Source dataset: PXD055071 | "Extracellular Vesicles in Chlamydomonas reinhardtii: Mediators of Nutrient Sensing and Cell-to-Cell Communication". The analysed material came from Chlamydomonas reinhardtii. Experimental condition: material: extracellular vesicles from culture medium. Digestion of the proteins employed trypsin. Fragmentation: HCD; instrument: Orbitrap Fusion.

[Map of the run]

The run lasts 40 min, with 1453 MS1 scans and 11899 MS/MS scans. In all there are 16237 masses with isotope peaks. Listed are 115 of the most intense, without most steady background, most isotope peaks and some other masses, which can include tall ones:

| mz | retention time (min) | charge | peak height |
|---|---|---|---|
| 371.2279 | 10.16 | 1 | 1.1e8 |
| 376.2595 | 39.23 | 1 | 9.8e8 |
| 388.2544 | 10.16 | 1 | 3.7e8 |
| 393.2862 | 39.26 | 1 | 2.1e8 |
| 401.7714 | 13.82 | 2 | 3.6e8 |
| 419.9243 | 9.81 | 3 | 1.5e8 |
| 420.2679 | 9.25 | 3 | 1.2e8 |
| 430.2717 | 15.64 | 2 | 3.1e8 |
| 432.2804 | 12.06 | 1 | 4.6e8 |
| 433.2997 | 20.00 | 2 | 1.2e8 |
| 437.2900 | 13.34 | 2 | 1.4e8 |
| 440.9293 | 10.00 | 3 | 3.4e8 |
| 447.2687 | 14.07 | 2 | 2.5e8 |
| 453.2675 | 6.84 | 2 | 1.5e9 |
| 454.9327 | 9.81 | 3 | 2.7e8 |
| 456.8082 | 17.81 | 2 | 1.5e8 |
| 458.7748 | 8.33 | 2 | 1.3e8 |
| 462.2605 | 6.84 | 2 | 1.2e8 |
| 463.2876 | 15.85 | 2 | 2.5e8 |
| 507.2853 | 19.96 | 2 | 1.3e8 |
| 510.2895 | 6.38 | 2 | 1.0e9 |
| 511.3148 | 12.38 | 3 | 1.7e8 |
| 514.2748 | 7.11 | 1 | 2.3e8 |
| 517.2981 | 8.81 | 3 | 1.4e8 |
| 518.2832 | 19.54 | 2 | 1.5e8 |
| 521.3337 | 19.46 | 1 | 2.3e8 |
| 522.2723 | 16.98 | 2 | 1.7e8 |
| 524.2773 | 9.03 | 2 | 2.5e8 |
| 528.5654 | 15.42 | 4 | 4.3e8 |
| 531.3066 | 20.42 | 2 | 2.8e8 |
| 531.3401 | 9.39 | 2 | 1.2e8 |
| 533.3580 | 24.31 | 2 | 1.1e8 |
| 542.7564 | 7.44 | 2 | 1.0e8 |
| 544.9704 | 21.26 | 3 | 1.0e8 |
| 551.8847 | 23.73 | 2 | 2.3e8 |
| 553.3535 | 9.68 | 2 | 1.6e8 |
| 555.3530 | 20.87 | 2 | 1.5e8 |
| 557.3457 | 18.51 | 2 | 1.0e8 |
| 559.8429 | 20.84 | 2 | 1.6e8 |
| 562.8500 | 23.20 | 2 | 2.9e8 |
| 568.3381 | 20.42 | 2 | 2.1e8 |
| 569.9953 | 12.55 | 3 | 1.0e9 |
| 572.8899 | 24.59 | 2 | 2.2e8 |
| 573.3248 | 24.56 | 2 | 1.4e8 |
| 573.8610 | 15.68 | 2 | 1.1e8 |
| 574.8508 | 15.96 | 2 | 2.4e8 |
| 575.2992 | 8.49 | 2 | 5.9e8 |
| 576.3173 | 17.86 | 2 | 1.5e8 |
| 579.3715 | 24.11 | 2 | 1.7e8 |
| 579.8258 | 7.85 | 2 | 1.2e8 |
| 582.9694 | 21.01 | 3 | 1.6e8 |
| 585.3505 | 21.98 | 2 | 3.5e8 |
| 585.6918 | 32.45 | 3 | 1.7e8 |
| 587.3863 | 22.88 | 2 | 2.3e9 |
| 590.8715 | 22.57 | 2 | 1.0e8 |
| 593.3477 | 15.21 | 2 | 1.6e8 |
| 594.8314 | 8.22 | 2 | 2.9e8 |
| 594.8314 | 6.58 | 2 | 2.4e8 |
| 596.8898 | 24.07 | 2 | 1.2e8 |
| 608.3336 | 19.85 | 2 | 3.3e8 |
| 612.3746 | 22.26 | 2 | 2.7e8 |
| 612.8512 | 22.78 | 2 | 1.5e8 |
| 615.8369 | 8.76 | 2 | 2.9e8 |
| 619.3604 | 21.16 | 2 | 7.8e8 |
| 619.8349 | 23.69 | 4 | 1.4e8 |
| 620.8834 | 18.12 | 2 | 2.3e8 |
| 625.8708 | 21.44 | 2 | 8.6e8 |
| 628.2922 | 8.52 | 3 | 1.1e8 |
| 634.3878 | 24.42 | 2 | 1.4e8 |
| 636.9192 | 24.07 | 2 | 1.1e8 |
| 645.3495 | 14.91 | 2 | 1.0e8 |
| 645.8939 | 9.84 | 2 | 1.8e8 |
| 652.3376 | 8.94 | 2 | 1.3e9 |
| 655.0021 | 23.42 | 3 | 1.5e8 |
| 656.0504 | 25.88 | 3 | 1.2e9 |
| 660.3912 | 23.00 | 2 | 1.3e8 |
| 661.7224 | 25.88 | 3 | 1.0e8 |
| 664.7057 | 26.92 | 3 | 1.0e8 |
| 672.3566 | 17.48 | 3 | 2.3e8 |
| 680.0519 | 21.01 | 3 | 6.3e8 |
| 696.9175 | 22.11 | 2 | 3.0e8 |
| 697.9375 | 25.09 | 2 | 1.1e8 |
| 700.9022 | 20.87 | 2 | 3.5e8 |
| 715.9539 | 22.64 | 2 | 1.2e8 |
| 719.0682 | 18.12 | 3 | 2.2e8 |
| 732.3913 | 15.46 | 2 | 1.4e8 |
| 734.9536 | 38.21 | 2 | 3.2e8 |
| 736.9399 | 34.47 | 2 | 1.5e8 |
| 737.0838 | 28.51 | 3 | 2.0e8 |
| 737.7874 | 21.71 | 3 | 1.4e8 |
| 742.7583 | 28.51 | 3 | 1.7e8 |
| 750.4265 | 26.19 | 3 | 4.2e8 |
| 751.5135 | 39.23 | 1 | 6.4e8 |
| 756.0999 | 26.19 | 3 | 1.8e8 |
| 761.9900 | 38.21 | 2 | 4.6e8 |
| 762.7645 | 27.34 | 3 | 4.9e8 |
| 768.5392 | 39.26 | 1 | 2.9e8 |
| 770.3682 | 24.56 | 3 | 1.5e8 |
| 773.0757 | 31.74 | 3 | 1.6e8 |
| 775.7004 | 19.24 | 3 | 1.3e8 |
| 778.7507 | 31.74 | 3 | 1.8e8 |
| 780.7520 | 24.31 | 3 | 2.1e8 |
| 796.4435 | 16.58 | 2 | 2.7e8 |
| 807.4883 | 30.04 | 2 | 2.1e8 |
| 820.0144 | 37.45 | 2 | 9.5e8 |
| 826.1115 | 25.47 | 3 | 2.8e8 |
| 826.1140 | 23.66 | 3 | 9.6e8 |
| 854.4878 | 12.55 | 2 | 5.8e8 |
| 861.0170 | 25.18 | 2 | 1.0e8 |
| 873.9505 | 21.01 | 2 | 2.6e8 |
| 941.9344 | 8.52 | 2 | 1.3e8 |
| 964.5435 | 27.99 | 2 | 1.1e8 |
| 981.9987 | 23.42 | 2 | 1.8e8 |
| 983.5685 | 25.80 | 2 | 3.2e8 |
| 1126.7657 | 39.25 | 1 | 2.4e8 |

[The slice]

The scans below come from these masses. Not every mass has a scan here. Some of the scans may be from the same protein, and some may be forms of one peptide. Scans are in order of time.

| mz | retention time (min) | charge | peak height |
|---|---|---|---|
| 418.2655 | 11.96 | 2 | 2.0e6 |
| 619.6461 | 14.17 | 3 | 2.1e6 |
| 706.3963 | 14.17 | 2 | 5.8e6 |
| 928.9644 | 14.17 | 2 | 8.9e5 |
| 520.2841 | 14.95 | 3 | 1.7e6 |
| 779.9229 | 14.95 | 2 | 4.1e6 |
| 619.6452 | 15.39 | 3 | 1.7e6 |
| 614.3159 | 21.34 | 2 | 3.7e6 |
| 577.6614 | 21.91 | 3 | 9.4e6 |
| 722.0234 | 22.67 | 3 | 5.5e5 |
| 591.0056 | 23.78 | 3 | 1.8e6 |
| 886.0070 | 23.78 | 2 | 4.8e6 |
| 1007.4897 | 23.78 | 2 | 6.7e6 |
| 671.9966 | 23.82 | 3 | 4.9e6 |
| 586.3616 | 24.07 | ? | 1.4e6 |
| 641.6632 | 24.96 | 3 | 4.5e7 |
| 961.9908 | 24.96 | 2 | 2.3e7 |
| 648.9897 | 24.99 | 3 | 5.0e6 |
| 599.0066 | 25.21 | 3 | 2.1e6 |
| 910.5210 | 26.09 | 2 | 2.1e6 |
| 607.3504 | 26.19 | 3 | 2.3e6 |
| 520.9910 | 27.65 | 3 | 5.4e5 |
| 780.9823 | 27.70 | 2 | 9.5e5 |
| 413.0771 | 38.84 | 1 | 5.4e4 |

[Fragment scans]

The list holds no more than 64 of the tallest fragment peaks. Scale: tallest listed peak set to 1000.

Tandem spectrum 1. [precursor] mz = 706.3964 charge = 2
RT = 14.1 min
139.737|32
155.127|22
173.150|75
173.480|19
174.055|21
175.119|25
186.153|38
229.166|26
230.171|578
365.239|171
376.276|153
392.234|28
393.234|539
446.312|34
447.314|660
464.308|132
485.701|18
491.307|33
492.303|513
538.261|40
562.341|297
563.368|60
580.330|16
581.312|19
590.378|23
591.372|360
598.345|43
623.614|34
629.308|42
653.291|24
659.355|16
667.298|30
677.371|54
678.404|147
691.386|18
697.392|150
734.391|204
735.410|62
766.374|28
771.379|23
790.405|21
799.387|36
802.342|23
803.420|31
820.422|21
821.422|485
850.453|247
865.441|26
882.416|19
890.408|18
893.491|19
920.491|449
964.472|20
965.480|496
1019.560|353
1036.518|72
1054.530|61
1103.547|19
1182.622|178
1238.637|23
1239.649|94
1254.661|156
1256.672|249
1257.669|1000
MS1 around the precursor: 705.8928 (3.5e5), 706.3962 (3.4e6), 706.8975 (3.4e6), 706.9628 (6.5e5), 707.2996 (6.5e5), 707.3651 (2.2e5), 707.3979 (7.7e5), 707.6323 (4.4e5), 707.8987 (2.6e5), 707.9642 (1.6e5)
Sequence: (tmt)-YVVSGDDAK(tmt)
Chance of being right: 99%
Source protein: Phosphoglycerate dehydrogenase (CHLRE_07g344550v5, A0A2K3DKU5)
Annotation:
* 376.276 = y1 +K(tmt)
* 447.314 = y2 +A
* 562.341 = y3 +D
* 677.371 = y4 +D
* 734.391 = y5 +G
* 821.422 = y6 +S
* 920.491 = y7 +V
* 1019.560 = y8 +V
* 393.234 = b1 +(tmt)-Y
* 492.303 = b2 +V
* 591.372 = b3 +V
* 678.404 = b4 +S
* 850.453 = b6 +GD
* 965.480 = b7 +D
* 1036.518 = b8 +A
* 659.355 = y4-H2O
* 365.239 = a1
* 464.308 = a2
* 697.392 = precursor-H2O 2+
* 230.171 = whole tag

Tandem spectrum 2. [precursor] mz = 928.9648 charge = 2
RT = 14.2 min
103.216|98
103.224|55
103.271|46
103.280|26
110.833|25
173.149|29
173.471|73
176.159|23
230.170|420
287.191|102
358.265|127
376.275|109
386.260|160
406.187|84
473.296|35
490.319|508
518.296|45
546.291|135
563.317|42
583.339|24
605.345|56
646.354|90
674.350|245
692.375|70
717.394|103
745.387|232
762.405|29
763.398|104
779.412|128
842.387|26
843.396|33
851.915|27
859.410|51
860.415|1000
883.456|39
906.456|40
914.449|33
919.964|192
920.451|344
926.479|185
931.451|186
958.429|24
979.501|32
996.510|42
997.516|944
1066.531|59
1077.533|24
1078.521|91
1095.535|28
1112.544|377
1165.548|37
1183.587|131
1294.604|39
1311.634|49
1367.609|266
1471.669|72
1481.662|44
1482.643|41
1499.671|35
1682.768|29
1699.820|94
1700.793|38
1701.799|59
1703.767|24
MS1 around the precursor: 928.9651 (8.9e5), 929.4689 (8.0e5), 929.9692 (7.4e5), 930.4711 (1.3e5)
Sequence: (tmt)-GVC(cam)QAN(deam)AFSSDNK(tmt)
Chance of being right: 99%
Source protein: Pherophorin domain-containing protein (CHLRE_10g451752v5, A0A2K3DB82)
Annotation:
* 376.275 = y1 +K(tmt)
* 490.319 = y2 +N
* 605.345 = y3 +D
* 692.375 = y4 +S
* 779.412 = y5 +S
* 926.479 = y6 +F
* 997.516 = y7 +A
* 1112.544 = y8 +N(deam)
* 1183.587 = y9 +A
* 1311.634 = y10 +Q
* 1471.669 = y11 +C(cam)
* 287.191 = b1 +(tmt)-G
* 386.260 = b2 +V
* 546.291 = b3 +C(cam)
* 674.350 = b4 +Q
* 745.387 = b5 +A
* 860.415 = b6 +N(deam)
* 931.451 = b7 +A
* 1078.521 = b8 +F
* 1165.548 = b9 +S
* 1367.609 = b11 +SD
* 1481.662 = b12 +N
* 473.296 = y2-NH3
* 979.501 = y7-H2O
* 1294.604 = y10-NH3
* 358.265 = a2
* 518.296 = a3
* 646.354 = a4
* 717.394 = a5
* 919.964 = precursor-H2O 2+
* 920.451 = precursor-NH3 2+
* 230.170 = whole tag

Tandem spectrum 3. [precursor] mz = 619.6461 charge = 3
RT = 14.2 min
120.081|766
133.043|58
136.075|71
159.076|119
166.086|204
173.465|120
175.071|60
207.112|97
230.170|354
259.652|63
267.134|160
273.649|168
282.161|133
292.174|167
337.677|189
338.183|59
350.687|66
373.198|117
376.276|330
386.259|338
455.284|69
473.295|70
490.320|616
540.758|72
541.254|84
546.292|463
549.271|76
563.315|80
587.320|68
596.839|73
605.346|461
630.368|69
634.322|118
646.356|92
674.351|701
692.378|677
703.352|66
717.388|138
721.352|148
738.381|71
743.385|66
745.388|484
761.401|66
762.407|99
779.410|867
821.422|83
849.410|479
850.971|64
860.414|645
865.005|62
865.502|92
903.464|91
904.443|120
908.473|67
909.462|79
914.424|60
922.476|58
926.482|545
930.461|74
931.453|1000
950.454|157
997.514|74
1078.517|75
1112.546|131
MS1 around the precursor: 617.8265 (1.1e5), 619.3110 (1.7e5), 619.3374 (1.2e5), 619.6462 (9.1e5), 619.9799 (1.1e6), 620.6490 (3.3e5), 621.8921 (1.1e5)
Same neutral mass as scan 2, at another charge and at about the same time. The peaks in common include that scan's y1, y2, y3, y4, y5, y6, y7 and y8.
Sequence: (tmt)-GVC(cam)QAN(deam)AFSSDNK(tmt)
Chance of being right: 99%
Source protein: Pherophorin domain-containing protein (CHLRE_10g451752v5, A0A2K3DB82)
Annotation:
* 376.276 = y1 +K(tmt)
* 490.320 = y2 +N
* 605.346 = y3 +D
* 692.378 = y4 +S
* 779.410 = y5 +S
* 926.482 = y6 +F
* 997.514 = y7 +A
* 1112.546 = y8 +N(deam)
* 386.259 = b2 +(tmt)-GV
* 546.292 = b3 +C(cam)
* 674.351 = b4 +Q
* 745.388 = b5 +A
* 860.414 = b6 +N(deam)
* 931.453 = b7 +A
* 1078.517 = b8 +F
* 473.295 = y2-NH3
* 338.183 = y4-NH3 2+
* 761.401 = y5-H2O
* 908.473 = y6-H2O
* 914.424 = b7-NH3
* 646.356 = a4
* 717.388 = a5
* 175.071 = internal-SS
* 120.081 = imm. F
* 133.043 = imm. C(cam)
* 230.170 = whole tag

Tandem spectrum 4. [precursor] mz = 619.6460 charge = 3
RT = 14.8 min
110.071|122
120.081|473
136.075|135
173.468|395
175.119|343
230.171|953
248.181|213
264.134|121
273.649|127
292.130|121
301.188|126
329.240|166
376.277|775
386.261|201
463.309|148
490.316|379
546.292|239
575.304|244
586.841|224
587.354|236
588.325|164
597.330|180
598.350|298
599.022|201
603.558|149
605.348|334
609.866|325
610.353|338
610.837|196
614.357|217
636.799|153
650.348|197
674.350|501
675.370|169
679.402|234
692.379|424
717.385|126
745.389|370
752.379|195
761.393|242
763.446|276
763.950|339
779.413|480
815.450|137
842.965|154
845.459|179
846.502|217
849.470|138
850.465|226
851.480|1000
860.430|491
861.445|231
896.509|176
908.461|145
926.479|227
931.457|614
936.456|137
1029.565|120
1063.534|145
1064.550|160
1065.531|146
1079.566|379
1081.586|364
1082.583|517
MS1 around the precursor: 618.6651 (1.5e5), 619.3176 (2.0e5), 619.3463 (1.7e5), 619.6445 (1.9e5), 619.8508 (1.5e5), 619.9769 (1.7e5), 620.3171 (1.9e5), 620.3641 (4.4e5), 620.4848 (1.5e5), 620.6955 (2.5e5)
Same precursor as scan 3. Shared peaks include that scan's b5, b7, y1, y2, y3, y4, y5 and y6.
Sequence: (tmt)-GVC(cam)QAN(deam)AFSSDNK(tmt)
Chance of being right: 90%
Source protein: Pherophorin domain-containing protein (CHLRE_10g451752v5, A0A2K3DB82)
Annotation:
* 376.277 = y1 +K(tmt)
* 490.316 = y2 +N
* 605.348 = y3 +D
* 692.379 = y4 +S
* 779.413 = y5 +S
* 926.479 = y6 +F
* 386.261 = b2 +(tmt)-GV
* 546.292 = b3 +C(cam)
* 674.350 = b4 +Q
* 745.389 = b5 +A
* 931.457 = b7 +N(deam)A
* 588.325 = y3-NH3
* 761.393 = y5-H2O
* 908.461 = y6-H2O
* 120.081 = imm. F
* 230.171 = whole tag

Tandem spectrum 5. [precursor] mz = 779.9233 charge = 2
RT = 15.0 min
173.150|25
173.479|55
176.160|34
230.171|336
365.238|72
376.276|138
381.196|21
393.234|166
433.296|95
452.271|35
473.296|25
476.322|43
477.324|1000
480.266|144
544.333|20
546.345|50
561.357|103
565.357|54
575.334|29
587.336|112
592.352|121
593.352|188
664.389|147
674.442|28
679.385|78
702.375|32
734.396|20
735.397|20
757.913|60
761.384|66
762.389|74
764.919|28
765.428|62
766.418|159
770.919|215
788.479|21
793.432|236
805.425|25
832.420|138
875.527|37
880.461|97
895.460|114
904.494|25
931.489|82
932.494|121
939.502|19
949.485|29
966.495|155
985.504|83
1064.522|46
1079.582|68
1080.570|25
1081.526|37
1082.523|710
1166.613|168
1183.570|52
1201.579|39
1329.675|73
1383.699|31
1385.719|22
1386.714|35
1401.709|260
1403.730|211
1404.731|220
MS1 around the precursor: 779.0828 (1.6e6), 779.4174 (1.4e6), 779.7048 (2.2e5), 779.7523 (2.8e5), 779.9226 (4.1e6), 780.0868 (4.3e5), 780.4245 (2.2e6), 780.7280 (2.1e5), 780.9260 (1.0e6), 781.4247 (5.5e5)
Sequence: (tmt)-YSLAESSN(deam)TK(tmt)
Chance of being right: 99%
Source protein: Pherophorin domain-containing protein (CHLRE_10g451752v5, A0A2K3DB82)
Annotation:
* 376.276 = y1 +K(tmt)
* 477.324 = y2 +T
* 592.352 = y3 +N(deam)
* 679.385 = y4 +S
* 766.418 = y5 +S
* 895.460 = y6 +E
* 966.495 = y7 +A
* 1079.582 = y8 +L
* 1166.613 = y9 +S
* 393.234 = b1 +(tmt)-Y
* 480.266 = b2 +S
* 593.352 = b3 +L
* 664.389 = b4 +A
* 793.432 = b5 +E
* 880.461 = b6 +S
* 1082.523 = b8 +SN(deam)
* 1183.570 = b9 +T
* 949.485 = b7-H2O
* 365.238 = a1
* 452.271 = a2
* 565.357 = a3
* 770.919 = precursor-H2O 2+
* 230.171 = whole tag

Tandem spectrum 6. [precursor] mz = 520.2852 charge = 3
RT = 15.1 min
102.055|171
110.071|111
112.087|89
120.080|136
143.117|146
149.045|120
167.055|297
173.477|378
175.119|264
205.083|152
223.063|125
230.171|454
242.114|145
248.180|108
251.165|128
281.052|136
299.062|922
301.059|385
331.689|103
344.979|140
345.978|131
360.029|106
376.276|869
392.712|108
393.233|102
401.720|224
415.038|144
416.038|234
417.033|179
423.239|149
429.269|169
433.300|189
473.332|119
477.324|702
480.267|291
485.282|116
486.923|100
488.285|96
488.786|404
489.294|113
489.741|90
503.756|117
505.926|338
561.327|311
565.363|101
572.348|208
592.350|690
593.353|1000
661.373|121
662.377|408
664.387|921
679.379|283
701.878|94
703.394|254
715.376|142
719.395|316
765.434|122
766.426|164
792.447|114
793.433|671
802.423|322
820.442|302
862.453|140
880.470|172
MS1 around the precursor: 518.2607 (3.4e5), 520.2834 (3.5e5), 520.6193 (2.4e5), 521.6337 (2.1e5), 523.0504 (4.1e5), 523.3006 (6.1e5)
The same neutral mass as scan 5, in a different charge state and at about the same time. The peaks in common include that scan's b4, b5, b6, y1, y2, y3, y4 and y5.
Sequence: (tmt)-YSLAESSN(deam)TK(tmt)
Chance of being right: 99%
Source protein: Pherophorin domain-containing protein (CHLRE_10g451752v5, A0A2K3DB82)
Annotation:
* 376.276 = y1 +K(tmt)
* 477.324 = y2 +T
* 592.350 = y3 +N(deam)
* 679.379 = y4 +S
* 766.426 = y5 +S
* 393.233 = b1 +(tmt)-Y
* 480.267 = b2 +S
* 593.353 = b3 +L
* 664.387 = b4 +A
* 793.433 = b5 +E
* 880.470 = b6 +S
* 661.373 = y4-H2O
* 862.453 = b6-H2O
* 565.363 = a3
* 765.434 = a5
* 102.055 = imm. E
* 230.171 = whole tag

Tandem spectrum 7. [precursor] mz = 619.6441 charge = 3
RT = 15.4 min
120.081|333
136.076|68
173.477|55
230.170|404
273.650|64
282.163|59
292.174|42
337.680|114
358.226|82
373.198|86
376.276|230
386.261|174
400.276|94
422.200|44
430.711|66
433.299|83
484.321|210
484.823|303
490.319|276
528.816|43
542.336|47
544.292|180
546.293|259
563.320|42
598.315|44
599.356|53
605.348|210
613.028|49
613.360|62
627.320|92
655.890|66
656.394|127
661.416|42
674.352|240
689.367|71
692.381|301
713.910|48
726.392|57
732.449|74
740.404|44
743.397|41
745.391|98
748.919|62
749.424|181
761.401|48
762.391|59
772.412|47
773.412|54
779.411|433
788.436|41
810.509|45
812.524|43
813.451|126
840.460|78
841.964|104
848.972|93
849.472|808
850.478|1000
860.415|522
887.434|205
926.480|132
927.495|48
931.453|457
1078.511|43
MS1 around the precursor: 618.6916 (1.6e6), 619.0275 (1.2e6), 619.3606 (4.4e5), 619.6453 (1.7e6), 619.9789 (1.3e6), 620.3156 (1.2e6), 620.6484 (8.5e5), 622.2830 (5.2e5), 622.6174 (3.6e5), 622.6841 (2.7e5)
The same neutral mass as scan 2, at another charge. The peaks in common include scan 2's b6, b7, y1, y2, y3, y4, y5 and y6.
Sequence: (tmt)-GVC(cam)QAN(deam)AFSSDNK(tmt)
Chance of being right: 99%
Source protein: Pherophorin domain-containing protein (CHLRE_10g451752v5, A0A2K3DB82)
Annotation:
* 376.276 = y1 +K(tmt)
* 490.319 = y2 +N
* 605.348 = y3 +D
* 692.381 = y4 +S
* 779.411 = y5 +S
* 926.480 = y6 +F
* 386.261 = b2 +(tmt)-GV
* 546.293 = b3 +C(cam)
* 674.352 = b4 +Q
* 745.391 = b5 +A
* 860.415 = b6 +N(deam)
* 931.453 = b7 +A
* 761.401 = y5-H2O
* 762.391 = y5-NH3
* 120.081 = imm. F
* 230.170 = whole tag

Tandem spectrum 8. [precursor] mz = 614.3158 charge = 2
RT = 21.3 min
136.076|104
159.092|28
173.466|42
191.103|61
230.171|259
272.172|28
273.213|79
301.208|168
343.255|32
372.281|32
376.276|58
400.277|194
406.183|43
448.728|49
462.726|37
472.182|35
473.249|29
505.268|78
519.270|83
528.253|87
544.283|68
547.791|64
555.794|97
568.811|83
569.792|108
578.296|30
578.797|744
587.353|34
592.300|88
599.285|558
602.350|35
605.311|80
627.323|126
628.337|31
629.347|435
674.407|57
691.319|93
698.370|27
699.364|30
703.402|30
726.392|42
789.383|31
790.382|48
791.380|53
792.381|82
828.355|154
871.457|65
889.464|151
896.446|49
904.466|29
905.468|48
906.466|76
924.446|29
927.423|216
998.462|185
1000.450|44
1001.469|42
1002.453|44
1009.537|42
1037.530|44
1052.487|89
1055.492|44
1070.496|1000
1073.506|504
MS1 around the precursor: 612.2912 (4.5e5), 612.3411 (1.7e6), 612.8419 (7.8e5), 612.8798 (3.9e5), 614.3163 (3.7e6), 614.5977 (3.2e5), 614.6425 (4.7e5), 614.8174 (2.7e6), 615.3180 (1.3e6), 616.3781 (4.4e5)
Sequence: no reliable match

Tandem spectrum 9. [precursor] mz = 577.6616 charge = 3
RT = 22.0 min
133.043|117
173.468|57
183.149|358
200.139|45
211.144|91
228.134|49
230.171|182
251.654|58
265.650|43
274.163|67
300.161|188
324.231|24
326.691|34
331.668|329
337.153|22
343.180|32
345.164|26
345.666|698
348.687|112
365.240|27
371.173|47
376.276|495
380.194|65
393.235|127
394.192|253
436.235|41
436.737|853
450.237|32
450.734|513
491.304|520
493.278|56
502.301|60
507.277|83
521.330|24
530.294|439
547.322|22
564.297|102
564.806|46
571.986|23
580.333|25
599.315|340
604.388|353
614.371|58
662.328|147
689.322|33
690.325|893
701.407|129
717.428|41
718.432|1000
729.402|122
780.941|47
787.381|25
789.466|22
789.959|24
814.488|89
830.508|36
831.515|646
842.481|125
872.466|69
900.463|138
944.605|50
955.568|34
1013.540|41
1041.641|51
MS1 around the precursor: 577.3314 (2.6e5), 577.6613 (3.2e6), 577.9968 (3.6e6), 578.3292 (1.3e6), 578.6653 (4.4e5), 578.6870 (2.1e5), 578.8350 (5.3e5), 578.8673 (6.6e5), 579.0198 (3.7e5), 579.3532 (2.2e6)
Sequence: (tmt)-YHC(cam)PIINLDK(tmt)
Chance of being right: 99%
Source protein: Large ribosomal subunit protein uL15/eL18 domain-containing protein (CHLRE_02g115200v5, A8I2T0)
Annotation:
* 376.276 = y1 +K(tmt)
* 491.304 = y2 +D
* 604.388 = y3 +L
* 718.432 = y4 +N
* 831.515 = y5 +I
* 944.605 = y6 +I
* 521.330 = y7 2+ +P
* 393.235 = b1 +(tmt)-Y
* 530.294 = b2 +H
* 265.650 = b2 2+
* 690.325 = b3 +C(cam)
* 345.666 = b3 2+
* 787.381 = b4 +P
* 394.192 = b4 2+
* 900.463 = b5 +I
* 450.734 = b5 2+
* 1013.540 = b6 +I
* 507.277 = b6 2+
* 564.297 = b7 2+ +N
* 701.407 = y4-NH3
* 814.488 = y5-NH3
* 365.240 = a1
* 502.301 = a2
* 662.328 = a3
* 872.466 = a5
* 571.986 = precursor-NH3 3+
* 183.149 = internal-PI-CO
* 200.139 = internal-IN-CO
* 211.144 = internal-PI
* 228.134 = internal-IN
* 324.231 = internal-PII
* 371.173 = internal-C(cam)PI
* 133.043 = imm. C(cam)
* 230.171 = whole tag

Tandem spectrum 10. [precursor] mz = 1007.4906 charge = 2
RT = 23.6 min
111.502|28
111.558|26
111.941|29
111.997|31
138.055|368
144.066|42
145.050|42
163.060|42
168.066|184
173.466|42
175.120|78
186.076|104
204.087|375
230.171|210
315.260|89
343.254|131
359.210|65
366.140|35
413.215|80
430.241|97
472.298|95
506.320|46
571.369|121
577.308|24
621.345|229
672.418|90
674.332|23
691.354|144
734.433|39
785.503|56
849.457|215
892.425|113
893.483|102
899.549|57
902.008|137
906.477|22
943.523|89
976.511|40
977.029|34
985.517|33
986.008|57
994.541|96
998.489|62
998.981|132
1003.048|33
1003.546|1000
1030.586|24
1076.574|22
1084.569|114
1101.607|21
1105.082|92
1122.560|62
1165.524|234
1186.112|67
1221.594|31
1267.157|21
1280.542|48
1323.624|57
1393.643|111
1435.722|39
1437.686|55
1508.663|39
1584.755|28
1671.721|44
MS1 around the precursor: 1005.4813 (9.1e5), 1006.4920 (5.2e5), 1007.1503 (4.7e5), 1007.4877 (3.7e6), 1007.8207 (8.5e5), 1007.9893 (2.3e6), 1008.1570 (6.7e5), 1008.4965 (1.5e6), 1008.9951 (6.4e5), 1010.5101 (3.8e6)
Sequence: (tmt)-IYDLDGTN(deam)SNNFPGTR
Chance of being right: 90%
Also possible: (tmt)-IYDLDGTNSN(deam)NFPGTR - 5%
Source protein: Pherophorin domain-containing protein (CHLRE_10g451752v5, A0A2K3DB82)
Annotation (best match):
* 175.120 = y1 +R
* 430.241 = y4 +PGT
* 577.308 = y5 +F
* 691.354 = y6 +N
* 892.425 = y8 +SN
* 1165.524 = y11 +GTN(deam)
* 1280.542 = y12 +D
* 1393.643 = y13 +L
* 1508.663 = y14 +D
* 1671.721 = y15 +Y
* 343.254 = b1 +(tmt)-I
* 506.320 = b2 +Y
* 621.345 = b3 +D
* 734.433 = b4 +L
* 849.457 = b5 +D
* 906.477 = b6 +G
* 1122.560 = b8 +TN(deam)
* 1323.624 = b10 +SN
* 1437.686 = b11 +N
* 1584.755 = b12 +F
* 413.215 = y4-NH3
* 674.332 = y6-NH3
* 315.260 = a1
* 998.489 = precursor-H2O 2+
* 998.981 = precursor-NH3 2+
* 230.171 = whole tag

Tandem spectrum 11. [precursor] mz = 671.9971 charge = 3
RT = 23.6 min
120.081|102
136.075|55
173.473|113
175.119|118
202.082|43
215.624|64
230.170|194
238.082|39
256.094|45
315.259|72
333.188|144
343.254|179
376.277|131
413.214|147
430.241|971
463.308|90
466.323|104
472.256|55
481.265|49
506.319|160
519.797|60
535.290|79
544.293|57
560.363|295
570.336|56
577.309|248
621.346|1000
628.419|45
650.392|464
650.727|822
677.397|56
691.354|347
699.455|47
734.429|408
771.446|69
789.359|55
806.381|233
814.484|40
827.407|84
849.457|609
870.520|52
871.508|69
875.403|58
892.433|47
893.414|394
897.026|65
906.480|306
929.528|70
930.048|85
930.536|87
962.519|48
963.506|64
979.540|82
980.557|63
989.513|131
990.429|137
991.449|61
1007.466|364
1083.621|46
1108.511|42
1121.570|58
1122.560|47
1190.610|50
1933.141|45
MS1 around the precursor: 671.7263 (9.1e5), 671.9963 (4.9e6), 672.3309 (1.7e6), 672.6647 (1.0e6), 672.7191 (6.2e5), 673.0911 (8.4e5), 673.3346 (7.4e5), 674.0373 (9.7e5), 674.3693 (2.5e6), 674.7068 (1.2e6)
Same neutral mass as scan 10, at another charge and at about the same time. A modification may sit on another residue here, which would move the fragments between the two sites. Shared peaks include scan 10's b3, b4, b5, b6, y1, y4, y5 and y6.
Sequence: (tmt)-IYDLDGTNSN(deam)NFPGTR
Chance of being right: 95%
Source protein: Pherophorin domain-containing protein (CHLRE_10g451752v5, A0A2K3DB82)
Annotation:
* 175.119 = y1 +R
* 333.188 = y3 +GT
* 430.241 = y4 +P
* 215.624 = y4 2+
* 577.309 = y5 +F
* 691.354 = y6 +N
* 806.381 = y7 +N(deam)
* 893.414 = y8 +S
* 1108.511 = y10 +TN
* 343.254 = b1 +(tmt)-I
* 506.319 = b2 +Y
* 621.346 = b3 +D
* 734.429 = b4 +L
* 849.457 = b5 +D
* 906.480 = b6 +G
* 1121.570 = b8 +TN
* 413.214 = y4-NH3
* 789.359 = y7-NH3
* 875.403 = y8-H2O
* 990.429 = y9-NH3
* 989.513 = b7-H2O
* 315.259 = a1
* 202.082 = internal-NS
* 120.081 = imm. F
* 136.075 = imm. Y
* 230.170 = whole tag

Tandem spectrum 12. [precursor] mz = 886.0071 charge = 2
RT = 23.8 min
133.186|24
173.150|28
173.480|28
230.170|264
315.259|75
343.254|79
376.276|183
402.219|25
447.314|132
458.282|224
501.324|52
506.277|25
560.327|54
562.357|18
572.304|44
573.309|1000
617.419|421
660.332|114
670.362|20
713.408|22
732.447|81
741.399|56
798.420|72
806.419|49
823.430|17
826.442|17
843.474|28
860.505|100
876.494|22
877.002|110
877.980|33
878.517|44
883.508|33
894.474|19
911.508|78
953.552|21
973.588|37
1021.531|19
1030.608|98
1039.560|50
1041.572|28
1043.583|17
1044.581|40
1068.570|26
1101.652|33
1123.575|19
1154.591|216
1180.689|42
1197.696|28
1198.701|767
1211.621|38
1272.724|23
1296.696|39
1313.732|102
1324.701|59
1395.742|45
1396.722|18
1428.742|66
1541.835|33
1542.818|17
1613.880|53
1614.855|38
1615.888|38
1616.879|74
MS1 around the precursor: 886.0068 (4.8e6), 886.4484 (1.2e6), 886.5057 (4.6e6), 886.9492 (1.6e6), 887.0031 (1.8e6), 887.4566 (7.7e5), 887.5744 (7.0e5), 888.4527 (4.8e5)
Sequence: (tmt)-IDDPAGLQDGLAK(tmt)
Chance of being right: 99%
Source protein: Phosphoglycerate dehydrogenase (CHLRE_07g344550v5, A0A2K3DKU5)
Annotation:
* 376.276 = y1 +K(tmt)
* 447.314 = y2 +A
* 617.419 = y4 +GL
* 732.447 = y5 +D
* 860.505 = y6 +Q
* 973.588 = y7 +L
* 1030.608 = y8 +G
* 1101.652 = y9 +A
* 1198.701 = y10 +P
* 1313.732 = y11 +D
* 1428.742 = y12 +D
* 343.254 = b1 +(tmt)-I
* 458.282 = b2 +D
* 573.309 = b3 +D
* 670.362 = b4 +P
* 741.399 = b5 +A
* 798.420 = b6 +G
* 911.508 = b7 +L
* 1039.560 = b8 +Q
* 1154.591 = b9 +D
* 1211.621 = b10 +G
* 1324.701 = b11 +L
* 1395.742 = b12 +A
* 843.474 = y6-NH3
* 1180.689 = y10-H2O
* 1296.696 = y11-NH3
* 315.259 = a1
* 713.408 = a5
* 883.508 = a7
* 877.002 = precursor-H2O 2+
* 230.170 = whole tag

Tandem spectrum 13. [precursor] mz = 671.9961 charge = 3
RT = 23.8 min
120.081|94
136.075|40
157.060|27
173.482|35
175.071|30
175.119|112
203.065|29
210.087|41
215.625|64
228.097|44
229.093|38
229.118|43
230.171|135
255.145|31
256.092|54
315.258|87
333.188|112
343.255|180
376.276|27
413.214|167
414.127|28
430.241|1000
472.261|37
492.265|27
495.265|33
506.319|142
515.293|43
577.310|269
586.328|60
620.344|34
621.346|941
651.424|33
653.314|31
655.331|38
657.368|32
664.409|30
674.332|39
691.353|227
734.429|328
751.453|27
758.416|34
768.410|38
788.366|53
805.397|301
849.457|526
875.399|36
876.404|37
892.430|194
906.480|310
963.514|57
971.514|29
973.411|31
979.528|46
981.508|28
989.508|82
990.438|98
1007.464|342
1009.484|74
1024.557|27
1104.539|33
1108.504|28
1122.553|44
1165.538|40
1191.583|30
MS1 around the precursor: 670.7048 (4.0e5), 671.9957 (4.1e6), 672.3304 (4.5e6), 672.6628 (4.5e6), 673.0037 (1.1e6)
Same neutral mass as scan 10, at another charge and at about the same time. Shared peaks include that scan's b5, b6, b8, y1, y4, y5, y6 and y8.
Sequence: (tmt)-IYDLDGTN(deam)SNNFPGTR
Chance of being right: 99%
Source protein: Pherophorin domain-containing protein (CHLRE_10g451752v5, A0A2K3DB82)
Annotation:
* 175.119 = y1 +R
* 333.188 = y3 +GT
* 430.241 = y4 +P
* 215.625 = y4 2+
* 577.310 = y5 +F
* 691.353 = y6 +N
* 805.397 = y7 +N
* 892.430 = y8 +S
* 1007.464 = y9 +N(deam)
* 1108.504 = y10 +T
* 343.255 = b1 +(tmt)-I
* 506.319 = b2 +Y
* 621.346 = b3 +D
* 734.429 = b4 +L
* 849.457 = b5 +D
* 906.480 = b6 +G
* 1122.553 = b8 +TN(deam)
* 413.214 = y4-NH3
* 674.332 = y6-NH3
* 788.366 = y7-NH3
* 875.399 = y8-NH3
* 990.438 = y9-NH3
* 989.508 = b7-H2O
* 1104.539 = b8-H2O
* 1191.583 = b9-H2O
* 315.258 = a1
* 175.071 = internal-N(deam)S-CO
* 203.065 = internal-N(deam)S
* 229.093 = internal-NN
* 229.118 = internal-DL
* 120.081 = imm. F
* 136.075 = imm. Y
* 230.171 = whole tag
* 876.404 = y8-NH3 13C

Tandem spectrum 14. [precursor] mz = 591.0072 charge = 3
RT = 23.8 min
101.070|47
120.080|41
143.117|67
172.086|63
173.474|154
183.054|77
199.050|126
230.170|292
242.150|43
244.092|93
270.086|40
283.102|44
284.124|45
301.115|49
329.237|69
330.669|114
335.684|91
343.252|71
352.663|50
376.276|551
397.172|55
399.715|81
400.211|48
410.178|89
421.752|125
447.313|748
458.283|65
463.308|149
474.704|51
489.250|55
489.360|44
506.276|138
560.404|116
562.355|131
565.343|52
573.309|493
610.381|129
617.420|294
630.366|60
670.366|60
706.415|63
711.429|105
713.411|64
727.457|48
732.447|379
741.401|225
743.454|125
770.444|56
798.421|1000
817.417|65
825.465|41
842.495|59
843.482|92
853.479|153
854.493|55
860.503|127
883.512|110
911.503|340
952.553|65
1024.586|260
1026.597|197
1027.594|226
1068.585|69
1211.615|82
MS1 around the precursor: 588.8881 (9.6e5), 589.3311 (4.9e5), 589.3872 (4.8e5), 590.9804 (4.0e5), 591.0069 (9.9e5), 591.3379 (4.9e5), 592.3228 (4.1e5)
The same neutral mass as scan 12, at another charge and at about the same time. Shared peaks include scan 12's b6, b7, b10, y1, y2, y4, y5 and y6.
Sequence: (tmt)-IDDPAGLQDGLAK(tmt)
Chance of being right: 99%
Source protein: Phosphoglycerate dehydrogenase (CHLRE_07g344550v5, A0A2K3DKU5)
Annotation:
* 376.276 = y1 +K(tmt)
* 447.313 = y2 +A
* 560.404 = y3 +L
* 617.420 = y4 +G
* 732.447 = y5 +D
* 860.503 = y6 +Q
* 343.252 = b1 +(tmt)-I
* 458.283 = b2 +D
* 573.309 = b3 +D
* 670.366 = b4 +P
* 741.401 = b5 +A
* 798.421 = b6 +G
* 911.503 = b7 +L
* 1211.615 = b10 +QDG
* 842.495 = y6-H2O
* 843.482 = y6-NH3
* 421.752 = y6-H2O 2+
* 883.512 = a7
* 242.150 = internal-LQ
* 244.092 = internal-QD
* 284.124 = internal-DPA
* 301.115 = internal-QDG
* 101.070 = imm. Q
* 230.170 = whole tag

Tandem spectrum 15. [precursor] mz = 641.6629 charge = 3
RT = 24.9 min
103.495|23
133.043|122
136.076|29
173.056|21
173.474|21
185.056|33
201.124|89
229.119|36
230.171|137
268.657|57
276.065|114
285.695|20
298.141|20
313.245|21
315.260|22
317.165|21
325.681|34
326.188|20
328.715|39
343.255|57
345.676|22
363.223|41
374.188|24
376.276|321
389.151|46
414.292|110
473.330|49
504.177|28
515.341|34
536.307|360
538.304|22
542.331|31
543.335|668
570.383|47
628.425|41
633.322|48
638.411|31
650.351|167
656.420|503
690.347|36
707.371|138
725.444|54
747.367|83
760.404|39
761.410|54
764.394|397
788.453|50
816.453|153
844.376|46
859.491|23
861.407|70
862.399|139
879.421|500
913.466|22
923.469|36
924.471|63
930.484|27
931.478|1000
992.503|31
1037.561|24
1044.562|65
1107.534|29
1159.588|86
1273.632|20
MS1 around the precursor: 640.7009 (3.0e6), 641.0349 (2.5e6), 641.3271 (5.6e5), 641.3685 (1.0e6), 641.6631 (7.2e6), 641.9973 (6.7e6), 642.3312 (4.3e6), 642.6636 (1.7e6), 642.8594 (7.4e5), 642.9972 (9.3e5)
Sequence: (tmt)-LAELC(cam)DIDGGNC(cam)K(tmt)
Chance of being right: 99%
Source protein: Pherophorin domain-containing protein (CHLRE_10g451752v5, A0A2K3DB82)
Annotation:
* 376.276 = y1 +K(tmt)
* 536.307 = y2 +C(cam)
* 268.657 = y2 2+
* 650.351 = y3 +N
* 325.681 = y3 2+
* 707.371 = y4 +G
* 764.394 = y5 +G
* 879.421 = y6 +D
* 992.503 = y7 +I
* 1107.534 = y8 +D
* 343.255 = b1 +(tmt)-L
* 414.292 = b2 +A
* 543.335 = b3 +E
* 656.420 = b4 +L
* 816.453 = b5 +C(cam)
* 931.478 = b6 +D
* 1044.562 = b7 +I
* 1159.588 = b8 +D
* 1273.632 = b10 +GG
* 633.322 = y3-NH3
* 317.165 = y3-NH3 2+
* 690.347 = y4-NH3
* 345.676 = y4-NH3 2+
* 747.367 = y5-NH3
* 374.188 = y5-NH3 2+
* 861.407 = y6-H2O
* 862.399 = y6-NH3
* 638.411 = b4-H2O
* 913.466 = b6-H2O
* 315.260 = a1
* 515.341 = a3
* 628.425 = a4
* 788.453 = a5
* 173.056 = internal-DG
* 201.124 = internal-DI-CO
* 229.119 = internal-DI
* 276.065 = internal-C(cam)D
* 389.151 = internal-LC(cam)D
* 504.177 = internal-C(cam)DID
* 133.043 = imm. C(cam)
* 230.171 = whole tag

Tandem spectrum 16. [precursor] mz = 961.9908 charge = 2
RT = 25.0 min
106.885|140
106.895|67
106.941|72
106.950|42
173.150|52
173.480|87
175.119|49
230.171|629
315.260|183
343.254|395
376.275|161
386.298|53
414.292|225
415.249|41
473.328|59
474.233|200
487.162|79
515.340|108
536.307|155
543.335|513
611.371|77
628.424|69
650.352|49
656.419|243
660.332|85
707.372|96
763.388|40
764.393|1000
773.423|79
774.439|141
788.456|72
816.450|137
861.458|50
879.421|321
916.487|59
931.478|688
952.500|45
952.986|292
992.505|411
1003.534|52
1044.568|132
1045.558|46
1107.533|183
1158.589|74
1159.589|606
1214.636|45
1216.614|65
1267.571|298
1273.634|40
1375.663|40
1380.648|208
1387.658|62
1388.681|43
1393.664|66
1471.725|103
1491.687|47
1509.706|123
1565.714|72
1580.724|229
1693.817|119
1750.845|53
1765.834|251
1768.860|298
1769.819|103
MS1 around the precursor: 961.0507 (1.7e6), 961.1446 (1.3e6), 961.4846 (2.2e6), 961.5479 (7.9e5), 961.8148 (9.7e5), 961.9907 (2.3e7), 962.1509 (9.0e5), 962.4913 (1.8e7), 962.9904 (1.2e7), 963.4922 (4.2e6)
Same neutral mass as scan 15, in a different charge state and at about the same time. The peaks in common include scan 15's y1, y2, y3, y4, y5, y6, y7 and y8.
Sequence: (tmt)-LAELC(cam)DIDGGNC(cam)K(tmt)
Chance of being right: 99%
Source protein: Pherophorin domain-containing protein (CHLRE_10g451752v5, A0A2K3DB82)
Annotation:
* 376.275 = y1 +K(tmt)
* 536.307 = y2 +C(cam)
* 650.352 = y3 +N
* 707.372 = y4 +G
* 764.393 = y5 +G
* 879.421 = y6 +D
* 992.505 = y7 +I
* 1107.533 = y8 +D
* 1267.571 = y9 +C(cam)
* 1380.648 = y10 +L
* 1580.724 = y12 +AE
* 343.254 = b1 +(tmt)-L
* 414.292 = b2 +A
* 543.335 = b3 +E
* 656.419 = b4 +L
* 816.450 = b5 +C(cam)
* 931.478 = b6 +D
* 1044.568 = b7 +I
* 1159.589 = b8 +D
* 1216.614 = b9 +G
* 1273.634 = b10 +G
* 1491.687 = y11-H2O
* 315.260 = a1
* 386.298 = a2
* 515.340 = a3
* 628.424 = a4
* 788.456 = a5
* 952.986 = precursor-H2O 2+
* 230.171 = whole tag

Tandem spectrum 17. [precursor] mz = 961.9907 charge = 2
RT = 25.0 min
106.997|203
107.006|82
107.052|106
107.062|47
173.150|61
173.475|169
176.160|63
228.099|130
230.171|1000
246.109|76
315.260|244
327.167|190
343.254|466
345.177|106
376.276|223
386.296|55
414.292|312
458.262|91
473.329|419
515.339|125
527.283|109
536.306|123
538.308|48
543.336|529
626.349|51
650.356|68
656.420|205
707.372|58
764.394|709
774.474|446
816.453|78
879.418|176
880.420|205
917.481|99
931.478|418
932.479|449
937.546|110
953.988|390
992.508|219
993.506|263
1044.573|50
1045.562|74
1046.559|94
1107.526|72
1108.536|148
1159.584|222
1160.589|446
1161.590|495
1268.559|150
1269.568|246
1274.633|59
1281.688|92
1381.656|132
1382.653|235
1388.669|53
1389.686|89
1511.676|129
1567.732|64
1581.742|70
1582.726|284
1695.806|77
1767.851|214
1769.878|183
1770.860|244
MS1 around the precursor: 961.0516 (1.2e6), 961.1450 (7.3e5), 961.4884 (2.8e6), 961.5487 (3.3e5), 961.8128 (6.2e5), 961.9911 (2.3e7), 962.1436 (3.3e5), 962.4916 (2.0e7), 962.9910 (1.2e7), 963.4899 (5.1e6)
The same neutral mass as scan 15, in a different charge state and at about the same time. Recurring here: scan 15's y1, y2, y3, y4, y5, y6, y7 and y8.
Sequence: (tmt)-LAELC(cam)DIDGGNC(cam)K(tmt)
Chance of being right: 99%
Source protein: Pherophorin domain-containing protein (CHLRE_10g451752v5, A0A2K3DB82)
Annotation:
* 376.276 = y1 +K(tmt)
* 536.306 = y2 +C(cam)
* 650.356 = y3 +N
* 707.372 = y4 +G
* 764.394 = y5 +G
* 879.418 = y6 +D
* 992.508 = y7 +I
* 1107.526 = y8 +D
* 343.254 = b1 +(tmt)-L
* 414.292 = b2 +A
* 543.336 = b3 +E
* 656.420 = b4 +L
* 816.453 = b5 +C(cam)
* 931.478 = b6 +D
* 1044.573 = b7 +I
* 1159.584 = b8 +D
* 315.260 = a1
* 386.296 = a2
* 515.339 = a3
* 230.171 = whole tag
* 932.479 = b6 13C
* 993.506 = y7 13C

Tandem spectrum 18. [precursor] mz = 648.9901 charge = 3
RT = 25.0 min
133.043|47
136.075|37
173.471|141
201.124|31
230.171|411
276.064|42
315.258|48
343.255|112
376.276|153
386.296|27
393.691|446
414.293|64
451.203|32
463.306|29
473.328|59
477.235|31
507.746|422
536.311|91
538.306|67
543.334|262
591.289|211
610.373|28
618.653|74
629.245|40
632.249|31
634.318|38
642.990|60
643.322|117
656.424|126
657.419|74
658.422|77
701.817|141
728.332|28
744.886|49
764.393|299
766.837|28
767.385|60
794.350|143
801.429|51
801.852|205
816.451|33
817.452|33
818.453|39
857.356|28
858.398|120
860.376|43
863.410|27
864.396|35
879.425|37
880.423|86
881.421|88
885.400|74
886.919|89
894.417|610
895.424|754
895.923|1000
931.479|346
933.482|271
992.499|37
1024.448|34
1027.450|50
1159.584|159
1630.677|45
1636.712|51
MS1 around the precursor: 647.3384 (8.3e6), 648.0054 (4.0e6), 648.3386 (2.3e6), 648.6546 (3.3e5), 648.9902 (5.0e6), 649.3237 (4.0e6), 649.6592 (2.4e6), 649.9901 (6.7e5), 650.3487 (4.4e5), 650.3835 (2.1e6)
Relative to scan 16, this peptide measures about 21.98 Da heavier. The peaks in common include scan 16's b2, b3, b4, b5, b6, y1, y2 and y5.
Sequence: (tmt)-LAELC(cam)DIDGGNC(cam)K(tmt) and a sodium ion in place of a proton (+21.982 Da), position not fixed by the fragments
Chance of being right: 90%
Source protein: Pherophorin domain-containing protein (CHLRE_10g451752v5, A0A2K3DB82)
Annotation:
* 376.276 = y1 +K(tmt)
* 536.311 = y2 +C(cam)
* 764.393 = y5 +GGN
* 451.203 = y6 2+ +D(na)
* 507.746 = y7 2+ +I
* 701.817 = y10 2+ +LC(cam)D
* 801.852 = y12 2+ +AE
* 343.255 = b1 +(tmt)-L
* 414.293 = b2 +A
* 543.334 = b3 +E
* 656.424 = b4 +L
* 816.451 = b5 +C(cam)
* 931.479 = b6 +D
* 315.258 = a1
* 386.296 = a2
* 642.990 = precursor-H2O 3+
* 643.322 = precursor-NH3 3+
* 133.043 = imm. C(cam)
* 230.171 = whole tag
* 817.452 = b5 13C

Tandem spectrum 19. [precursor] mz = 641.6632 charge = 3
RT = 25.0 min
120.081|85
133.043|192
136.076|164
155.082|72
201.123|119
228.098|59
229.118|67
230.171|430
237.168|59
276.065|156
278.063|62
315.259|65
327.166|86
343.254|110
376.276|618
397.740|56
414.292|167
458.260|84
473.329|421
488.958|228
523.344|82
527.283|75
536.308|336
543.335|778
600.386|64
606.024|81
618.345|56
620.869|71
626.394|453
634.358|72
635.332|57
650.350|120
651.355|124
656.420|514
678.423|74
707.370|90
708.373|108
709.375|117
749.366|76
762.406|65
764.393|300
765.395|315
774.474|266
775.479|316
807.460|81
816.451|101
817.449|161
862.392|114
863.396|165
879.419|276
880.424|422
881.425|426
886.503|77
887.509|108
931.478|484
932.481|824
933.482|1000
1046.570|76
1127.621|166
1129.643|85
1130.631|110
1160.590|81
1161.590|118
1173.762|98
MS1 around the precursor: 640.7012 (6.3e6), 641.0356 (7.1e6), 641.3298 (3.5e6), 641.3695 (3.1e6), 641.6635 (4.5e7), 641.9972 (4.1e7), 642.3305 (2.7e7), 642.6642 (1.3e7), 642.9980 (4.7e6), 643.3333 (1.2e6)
The same neutral mass as scan 16, at another charge and at about the same time. Recurring here: that scan's b5, b6, y1, y2, y3, y4, y5 and y6.
Sequence: (tmt)-LAELC(cam)DIDGGNC(cam)K(tmt)
Chance of being right: 99%
Source protein: Pherophorin domain-containing protein (CHLRE_10g451752v5, A0A2K3DB82)
Annotation:
* 376.276 = y1 +K(tmt)
* 536.308 = y2 +C(cam)
* 650.350 = y3 +N
* 707.370 = y4 +G
* 764.393 = y5 +G
* 879.419 = y6 +D
* 343.254 = b1 +(tmt)-L
* 414.292 = b2 +A
* 543.335 = b3 +E
* 656.420 = b4 +L
* 816.451 = b5 +C(cam)
* 931.478 = b6 +D
* 862.392 = y6-NH3
* 315.259 = a1
* 133.043 = imm. C(cam)
* 230.171 = whole tag

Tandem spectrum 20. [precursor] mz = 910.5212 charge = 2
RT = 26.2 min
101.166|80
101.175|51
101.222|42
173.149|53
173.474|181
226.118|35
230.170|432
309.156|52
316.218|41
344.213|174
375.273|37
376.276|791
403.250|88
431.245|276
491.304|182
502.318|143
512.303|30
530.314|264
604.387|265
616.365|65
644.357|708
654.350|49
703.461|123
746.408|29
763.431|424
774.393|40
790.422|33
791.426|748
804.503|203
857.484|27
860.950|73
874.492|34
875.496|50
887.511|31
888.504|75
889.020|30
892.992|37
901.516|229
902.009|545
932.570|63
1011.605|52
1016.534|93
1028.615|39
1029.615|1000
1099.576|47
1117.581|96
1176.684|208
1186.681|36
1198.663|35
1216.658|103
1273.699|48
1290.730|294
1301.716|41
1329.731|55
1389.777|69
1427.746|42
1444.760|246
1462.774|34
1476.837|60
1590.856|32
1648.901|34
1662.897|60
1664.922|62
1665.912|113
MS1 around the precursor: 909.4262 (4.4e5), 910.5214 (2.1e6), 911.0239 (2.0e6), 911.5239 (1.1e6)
Sequence: (tmt)-NSVNFPQTVLDK(tmt)
Chance of being right: 99%
Source protein: a variant or close relative of Phosphoglycerate dehydrogenase (CHLRE_07g344550v5, A0A2K3DKU5)
Annotation:
* 376.276 = y1 +K(tmt)
* 491.304 = y2 +D
* 604.387 = y3 +L
* 703.461 = y4 +V
* 804.503 = y5 +T
* 932.570 = y6 +Q
* 1029.615 = y7 +P
* 1176.684 = y8 +F
* 1290.730 = y9 +N
* 1389.777 = y10 +V
* 1476.837 = y11 +S
* 344.213 = b1 +(tmt)-N
* 431.245 = b2 +S
* 530.314 = b3 +V
* 644.357 = b4 +N
* 791.426 = b5 +F
* 1016.534 = b7 +PQ
* 1117.581 = b8 +T
* 1216.658 = b9 +V
* 1329.731 = b10 +L
* 1444.760 = b11 +D
* 1011.605 = y7-H2O
* 1273.699 = y9-NH3
* 512.303 = b3-H2O
* 774.393 = b5-NH3
* 1099.576 = b8-H2O
* 1427.746 = b11-NH3
* 316.218 = a1
* 403.250 = a2
* 502.318 = a3
* 616.365 = a4
* 763.431 = a5
* 901.516 = precursor-H2O 2+
* 902.009 = precursor-NH3 2+
* 226.118 = internal-PQ
* 654.350 = internal-PQTVLD
* 230.170 = whole tag

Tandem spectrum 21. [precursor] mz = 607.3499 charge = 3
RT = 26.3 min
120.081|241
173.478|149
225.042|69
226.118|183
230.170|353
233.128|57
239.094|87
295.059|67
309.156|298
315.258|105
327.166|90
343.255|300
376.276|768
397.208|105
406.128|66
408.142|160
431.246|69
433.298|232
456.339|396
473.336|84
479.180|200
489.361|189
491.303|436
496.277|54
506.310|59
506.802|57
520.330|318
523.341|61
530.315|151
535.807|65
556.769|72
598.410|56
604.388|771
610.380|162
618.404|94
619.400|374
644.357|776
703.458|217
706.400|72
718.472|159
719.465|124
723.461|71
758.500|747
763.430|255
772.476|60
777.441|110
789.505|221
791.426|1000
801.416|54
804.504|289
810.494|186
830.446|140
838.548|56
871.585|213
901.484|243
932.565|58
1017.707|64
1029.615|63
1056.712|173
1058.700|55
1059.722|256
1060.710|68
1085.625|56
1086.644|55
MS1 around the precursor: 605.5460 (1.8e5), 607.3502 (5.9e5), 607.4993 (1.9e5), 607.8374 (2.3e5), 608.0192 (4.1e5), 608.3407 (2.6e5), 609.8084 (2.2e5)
The same neutral mass as scan 20, at another charge and at about the same time. The peaks in common include that scan's b5, y1, y2, y3, y4, y5, y6 and y7.
Sequence: (tmt)-NSVNFPQTVLDK(tmt)
Chance of being right: 99%
Source protein: a variant or close relative of Phosphoglycerate dehydrogenase (CHLRE_07g344550v5, A0A2K3DKU5)
Annotation:
* 376.276 = y1 +K(tmt)
* 491.303 = y2 +D
* 604.388 = y3 +L
* 703.458 = y4 +V
* 804.504 = y5 +T
* 932.565 = y6 +Q
* 1029.615 = y7 +P
* 431.246 = b2 +(tmt)-NS
* 530.315 = b3 +V
* 644.357 = b4 +N
* 791.426 = b5 +F
* 506.310 = y7-H2O 2+
* 506.802 = y7-NH3 2+
* 763.430 = a5
* 309.156 = internal-PQT-H2O
* 327.166 = internal-PQT
* 120.081 = imm. F
* 230.170 = whole tag

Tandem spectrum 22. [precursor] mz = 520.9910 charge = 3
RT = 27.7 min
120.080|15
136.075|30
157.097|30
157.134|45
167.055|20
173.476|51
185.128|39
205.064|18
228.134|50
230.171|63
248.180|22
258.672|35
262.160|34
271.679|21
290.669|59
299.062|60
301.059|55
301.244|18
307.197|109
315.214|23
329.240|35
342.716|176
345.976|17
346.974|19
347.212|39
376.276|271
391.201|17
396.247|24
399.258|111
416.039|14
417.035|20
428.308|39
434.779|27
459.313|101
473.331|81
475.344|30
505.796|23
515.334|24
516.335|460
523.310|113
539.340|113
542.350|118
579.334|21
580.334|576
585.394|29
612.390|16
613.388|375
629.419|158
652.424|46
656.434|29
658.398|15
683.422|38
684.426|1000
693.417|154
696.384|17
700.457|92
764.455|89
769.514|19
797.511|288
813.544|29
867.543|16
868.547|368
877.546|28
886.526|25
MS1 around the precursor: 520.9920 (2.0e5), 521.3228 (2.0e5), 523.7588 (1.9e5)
Sequence: (tmt)-VVNAALALGM(ox)K(tmt)
Chance of being right: 99%
Source protein: Phosphoglycerate dehydrogenase (CHLRE_07g344550v5, A0A2K3DKU5)
Annotation:
* 376.276 = y1 +K(tmt)
* 523.310 = y2 +M(ox)
* 262.160 = y2 2+
* 580.334 = y3 +G
* 290.669 = y3 2+
* 693.417 = y4 +L
* 347.212 = y4 2+
* 764.455 = y5 +A
* 877.546 = y6 +L
* 329.240 = b1 +(tmt)-V
* 428.308 = b2 +V
* 542.350 = b3 +N
* 613.388 = b4 +A
* 684.426 = b5 +A
* 797.511 = b6 +L
* 868.547 = b7 +A
* 459.313 = y2-CH4SO
* 516.335 = y3-CH4SO
* 258.672 = y3-CH4SO 2+
* 629.419 = y4-CH4SO
* 315.214 = y4-CH4SO 2+
* 700.457 = y5-CH4SO
* 813.544 = y6-CH4SO
* 301.244 = a1
* 585.394 = a4
* 656.434 = a5
* 769.514 = a6
* 157.134 = internal-AL-CO
* 185.128 = internal-AL
* 205.064 = internal-GM(ox)
* 230.171 = whole tag

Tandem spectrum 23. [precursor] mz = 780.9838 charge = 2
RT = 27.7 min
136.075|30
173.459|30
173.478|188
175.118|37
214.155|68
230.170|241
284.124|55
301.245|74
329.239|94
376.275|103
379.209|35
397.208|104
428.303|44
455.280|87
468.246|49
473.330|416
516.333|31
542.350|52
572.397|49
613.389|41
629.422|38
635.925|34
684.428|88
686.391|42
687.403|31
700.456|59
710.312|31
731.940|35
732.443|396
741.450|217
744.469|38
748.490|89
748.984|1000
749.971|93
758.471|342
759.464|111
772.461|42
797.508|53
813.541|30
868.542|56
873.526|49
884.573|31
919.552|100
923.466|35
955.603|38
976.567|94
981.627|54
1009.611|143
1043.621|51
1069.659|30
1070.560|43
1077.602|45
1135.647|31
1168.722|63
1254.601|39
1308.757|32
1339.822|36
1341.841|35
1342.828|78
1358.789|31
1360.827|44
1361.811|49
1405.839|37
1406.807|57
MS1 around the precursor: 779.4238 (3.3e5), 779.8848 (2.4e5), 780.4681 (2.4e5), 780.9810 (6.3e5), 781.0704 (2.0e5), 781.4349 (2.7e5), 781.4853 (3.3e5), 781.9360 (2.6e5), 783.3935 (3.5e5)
The same neutral mass as scan 22, in a different charge state and at about the same time. Recurring here: scan 22's b1, b2, b3, b4, b5, b6, b7 and y1.
Sequence: (tmt)-VVNAALALGM(ox)K(tmt)
Chance of being right: 90%
Source protein: Phosphoglycerate dehydrogenase (CHLRE_07g344550v5, A0A2K3DKU5)
Annotation:
* 376.275 = y1 +K(tmt)
* 329.239 = b1 +(tmt)-V
* 428.303 = b2 +V
* 542.350 = b3 +N
* 613.389 = b4 +A
* 684.428 = b5 +A
* 797.508 = b6 +L
* 868.542 = b7 +A
* 981.627 = b8 +L
* 516.333 = y3-CH4SO
* 629.422 = y4-CH4SO
* 700.456 = y5-CH4SO
* 813.541 = y6-CH4SO
* 884.573 = y7-CH4SO
* 1069.659 = y9-CH4SO
* 1168.722 = y10-CH4SO
* 301.245 = a1
* 748.984 = precursor-CH4SO 2+
* 772.461 = precursor-NH3 2+
* 230.170 = whole tag

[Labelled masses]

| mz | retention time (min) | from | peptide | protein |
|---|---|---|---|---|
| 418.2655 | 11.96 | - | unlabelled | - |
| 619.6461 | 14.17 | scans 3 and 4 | (tmt)-GVC(cam)QAN(deam)AFSSDNK(tmt) | Pherophorin domain-containing protein (A0A2K3DB82) |
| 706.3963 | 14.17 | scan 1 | (tmt)-YVVSGDDAK(tmt) | Phosphoglycerate dehydrogenase (A0A2K3DKU5) |
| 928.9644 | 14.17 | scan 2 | (tmt)-GVC(cam)QAN(deam)AFSSDNK(tmt) | Pherophorin domain-containing protein (A0A2K3DB82) |
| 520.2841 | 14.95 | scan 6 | (tmt)-YSLAESSN(deam)TK(tmt) | Pherophorin domain-containing protein (A0A2K3DB82) |
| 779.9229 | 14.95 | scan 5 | (tmt)-YSLAESSN(deam)TK(tmt) | Pherophorin domain-containing protein (A0A2K3DB82) |
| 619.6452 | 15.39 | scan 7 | (tmt)-GVC(cam)QAN(deam)AFSSDNK(tmt) | Pherophorin domain-containing protein (A0A2K3DB82) |
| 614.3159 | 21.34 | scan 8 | unlabelled | - |
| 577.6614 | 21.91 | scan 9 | (tmt)-YHC(cam)PIINLDK(tmt) | Large ribosomal subunit protein uL15/eL18 domain-containing protein (A8I2T0) |
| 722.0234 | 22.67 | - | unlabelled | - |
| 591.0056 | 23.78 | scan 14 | (tmt)-IDDPAGLQDGLAK(tmt) | Phosphoglycerate dehydrogenase (A0A2K3DKU5) |
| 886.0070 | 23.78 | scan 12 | (tmt)-IDDPAGLQDGLAK(tmt) | Phosphoglycerate dehydrogenase (A0A2K3DKU5) |
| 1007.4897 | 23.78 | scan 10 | (tmt)-IYDLDGTN(deam)SNNFPGTR (site uncertain) | Pherophorin domain-containing protein (A0A2K3DB82) |
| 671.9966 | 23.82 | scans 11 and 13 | (tmt)-IYDLDGTN(deam)SNNFPGTR | Pherophorin domain-containing protein (A0A2K3DB82) |
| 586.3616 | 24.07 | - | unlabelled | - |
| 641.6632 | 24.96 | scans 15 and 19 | (tmt)-LAELC(cam)DIDGGNC(cam)K(tmt) | Pherophorin domain-containing protein (A0A2K3DB82) |
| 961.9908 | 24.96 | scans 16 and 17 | (tmt)-LAELC(cam)DIDGGNC(cam)K(tmt) | Pherophorin domain-containing protein (A0A2K3DB82) |
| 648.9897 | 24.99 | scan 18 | (tmt)-LAELC(cam)DIDGGNC(cam)K(tmt), carrying a sodium ion in place of a proton (+21.982 Da) at an undetermined site | Pherophorin domain-containing protein (A0A2K3DB82) |
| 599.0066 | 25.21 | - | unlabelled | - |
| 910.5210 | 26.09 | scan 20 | (tmt)-NSVNFPQTVLDK(tmt) | a variant or close relative of Phosphoglycerate dehydrogenase (A0A2K3DKU5) |
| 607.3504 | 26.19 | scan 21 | (tmt)-NSVNFPQTVLDK(tmt) | a variant or close relative of Phosphoglycerate dehydrogenase (A0A2K3DKU5) |
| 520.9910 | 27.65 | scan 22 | (tmt)-VVNAALALGM(ox)K(tmt) | Phosphoglycerate dehydrogenase (A0A2K3DKU5) |
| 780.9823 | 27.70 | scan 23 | (tmt)-VVNAALALGM(ox)K(tmt) | Phosphoglycerate dehydrogenase (A0A2K3DKU5) |
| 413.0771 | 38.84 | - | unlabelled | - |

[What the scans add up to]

- Scans 1, 12, 14, 20, 21, 22 and 23: 4 peptides of Phosphoglycerate dehydrogenase (CHLRE_07g344550v5, A0A2K3DKU5) or of its close relatives.
- Scans 2, 3, 4, 5, 6, 7, 10, 11, 13, 15, 16, 17, 18 and 19: 4 peptides of Pherophorin domain-containing protein (CHLRE_10g451752v5, A0A2K3DB82). These scans cover residues 145-160, 172-194 and 534-546 of its 553 residues.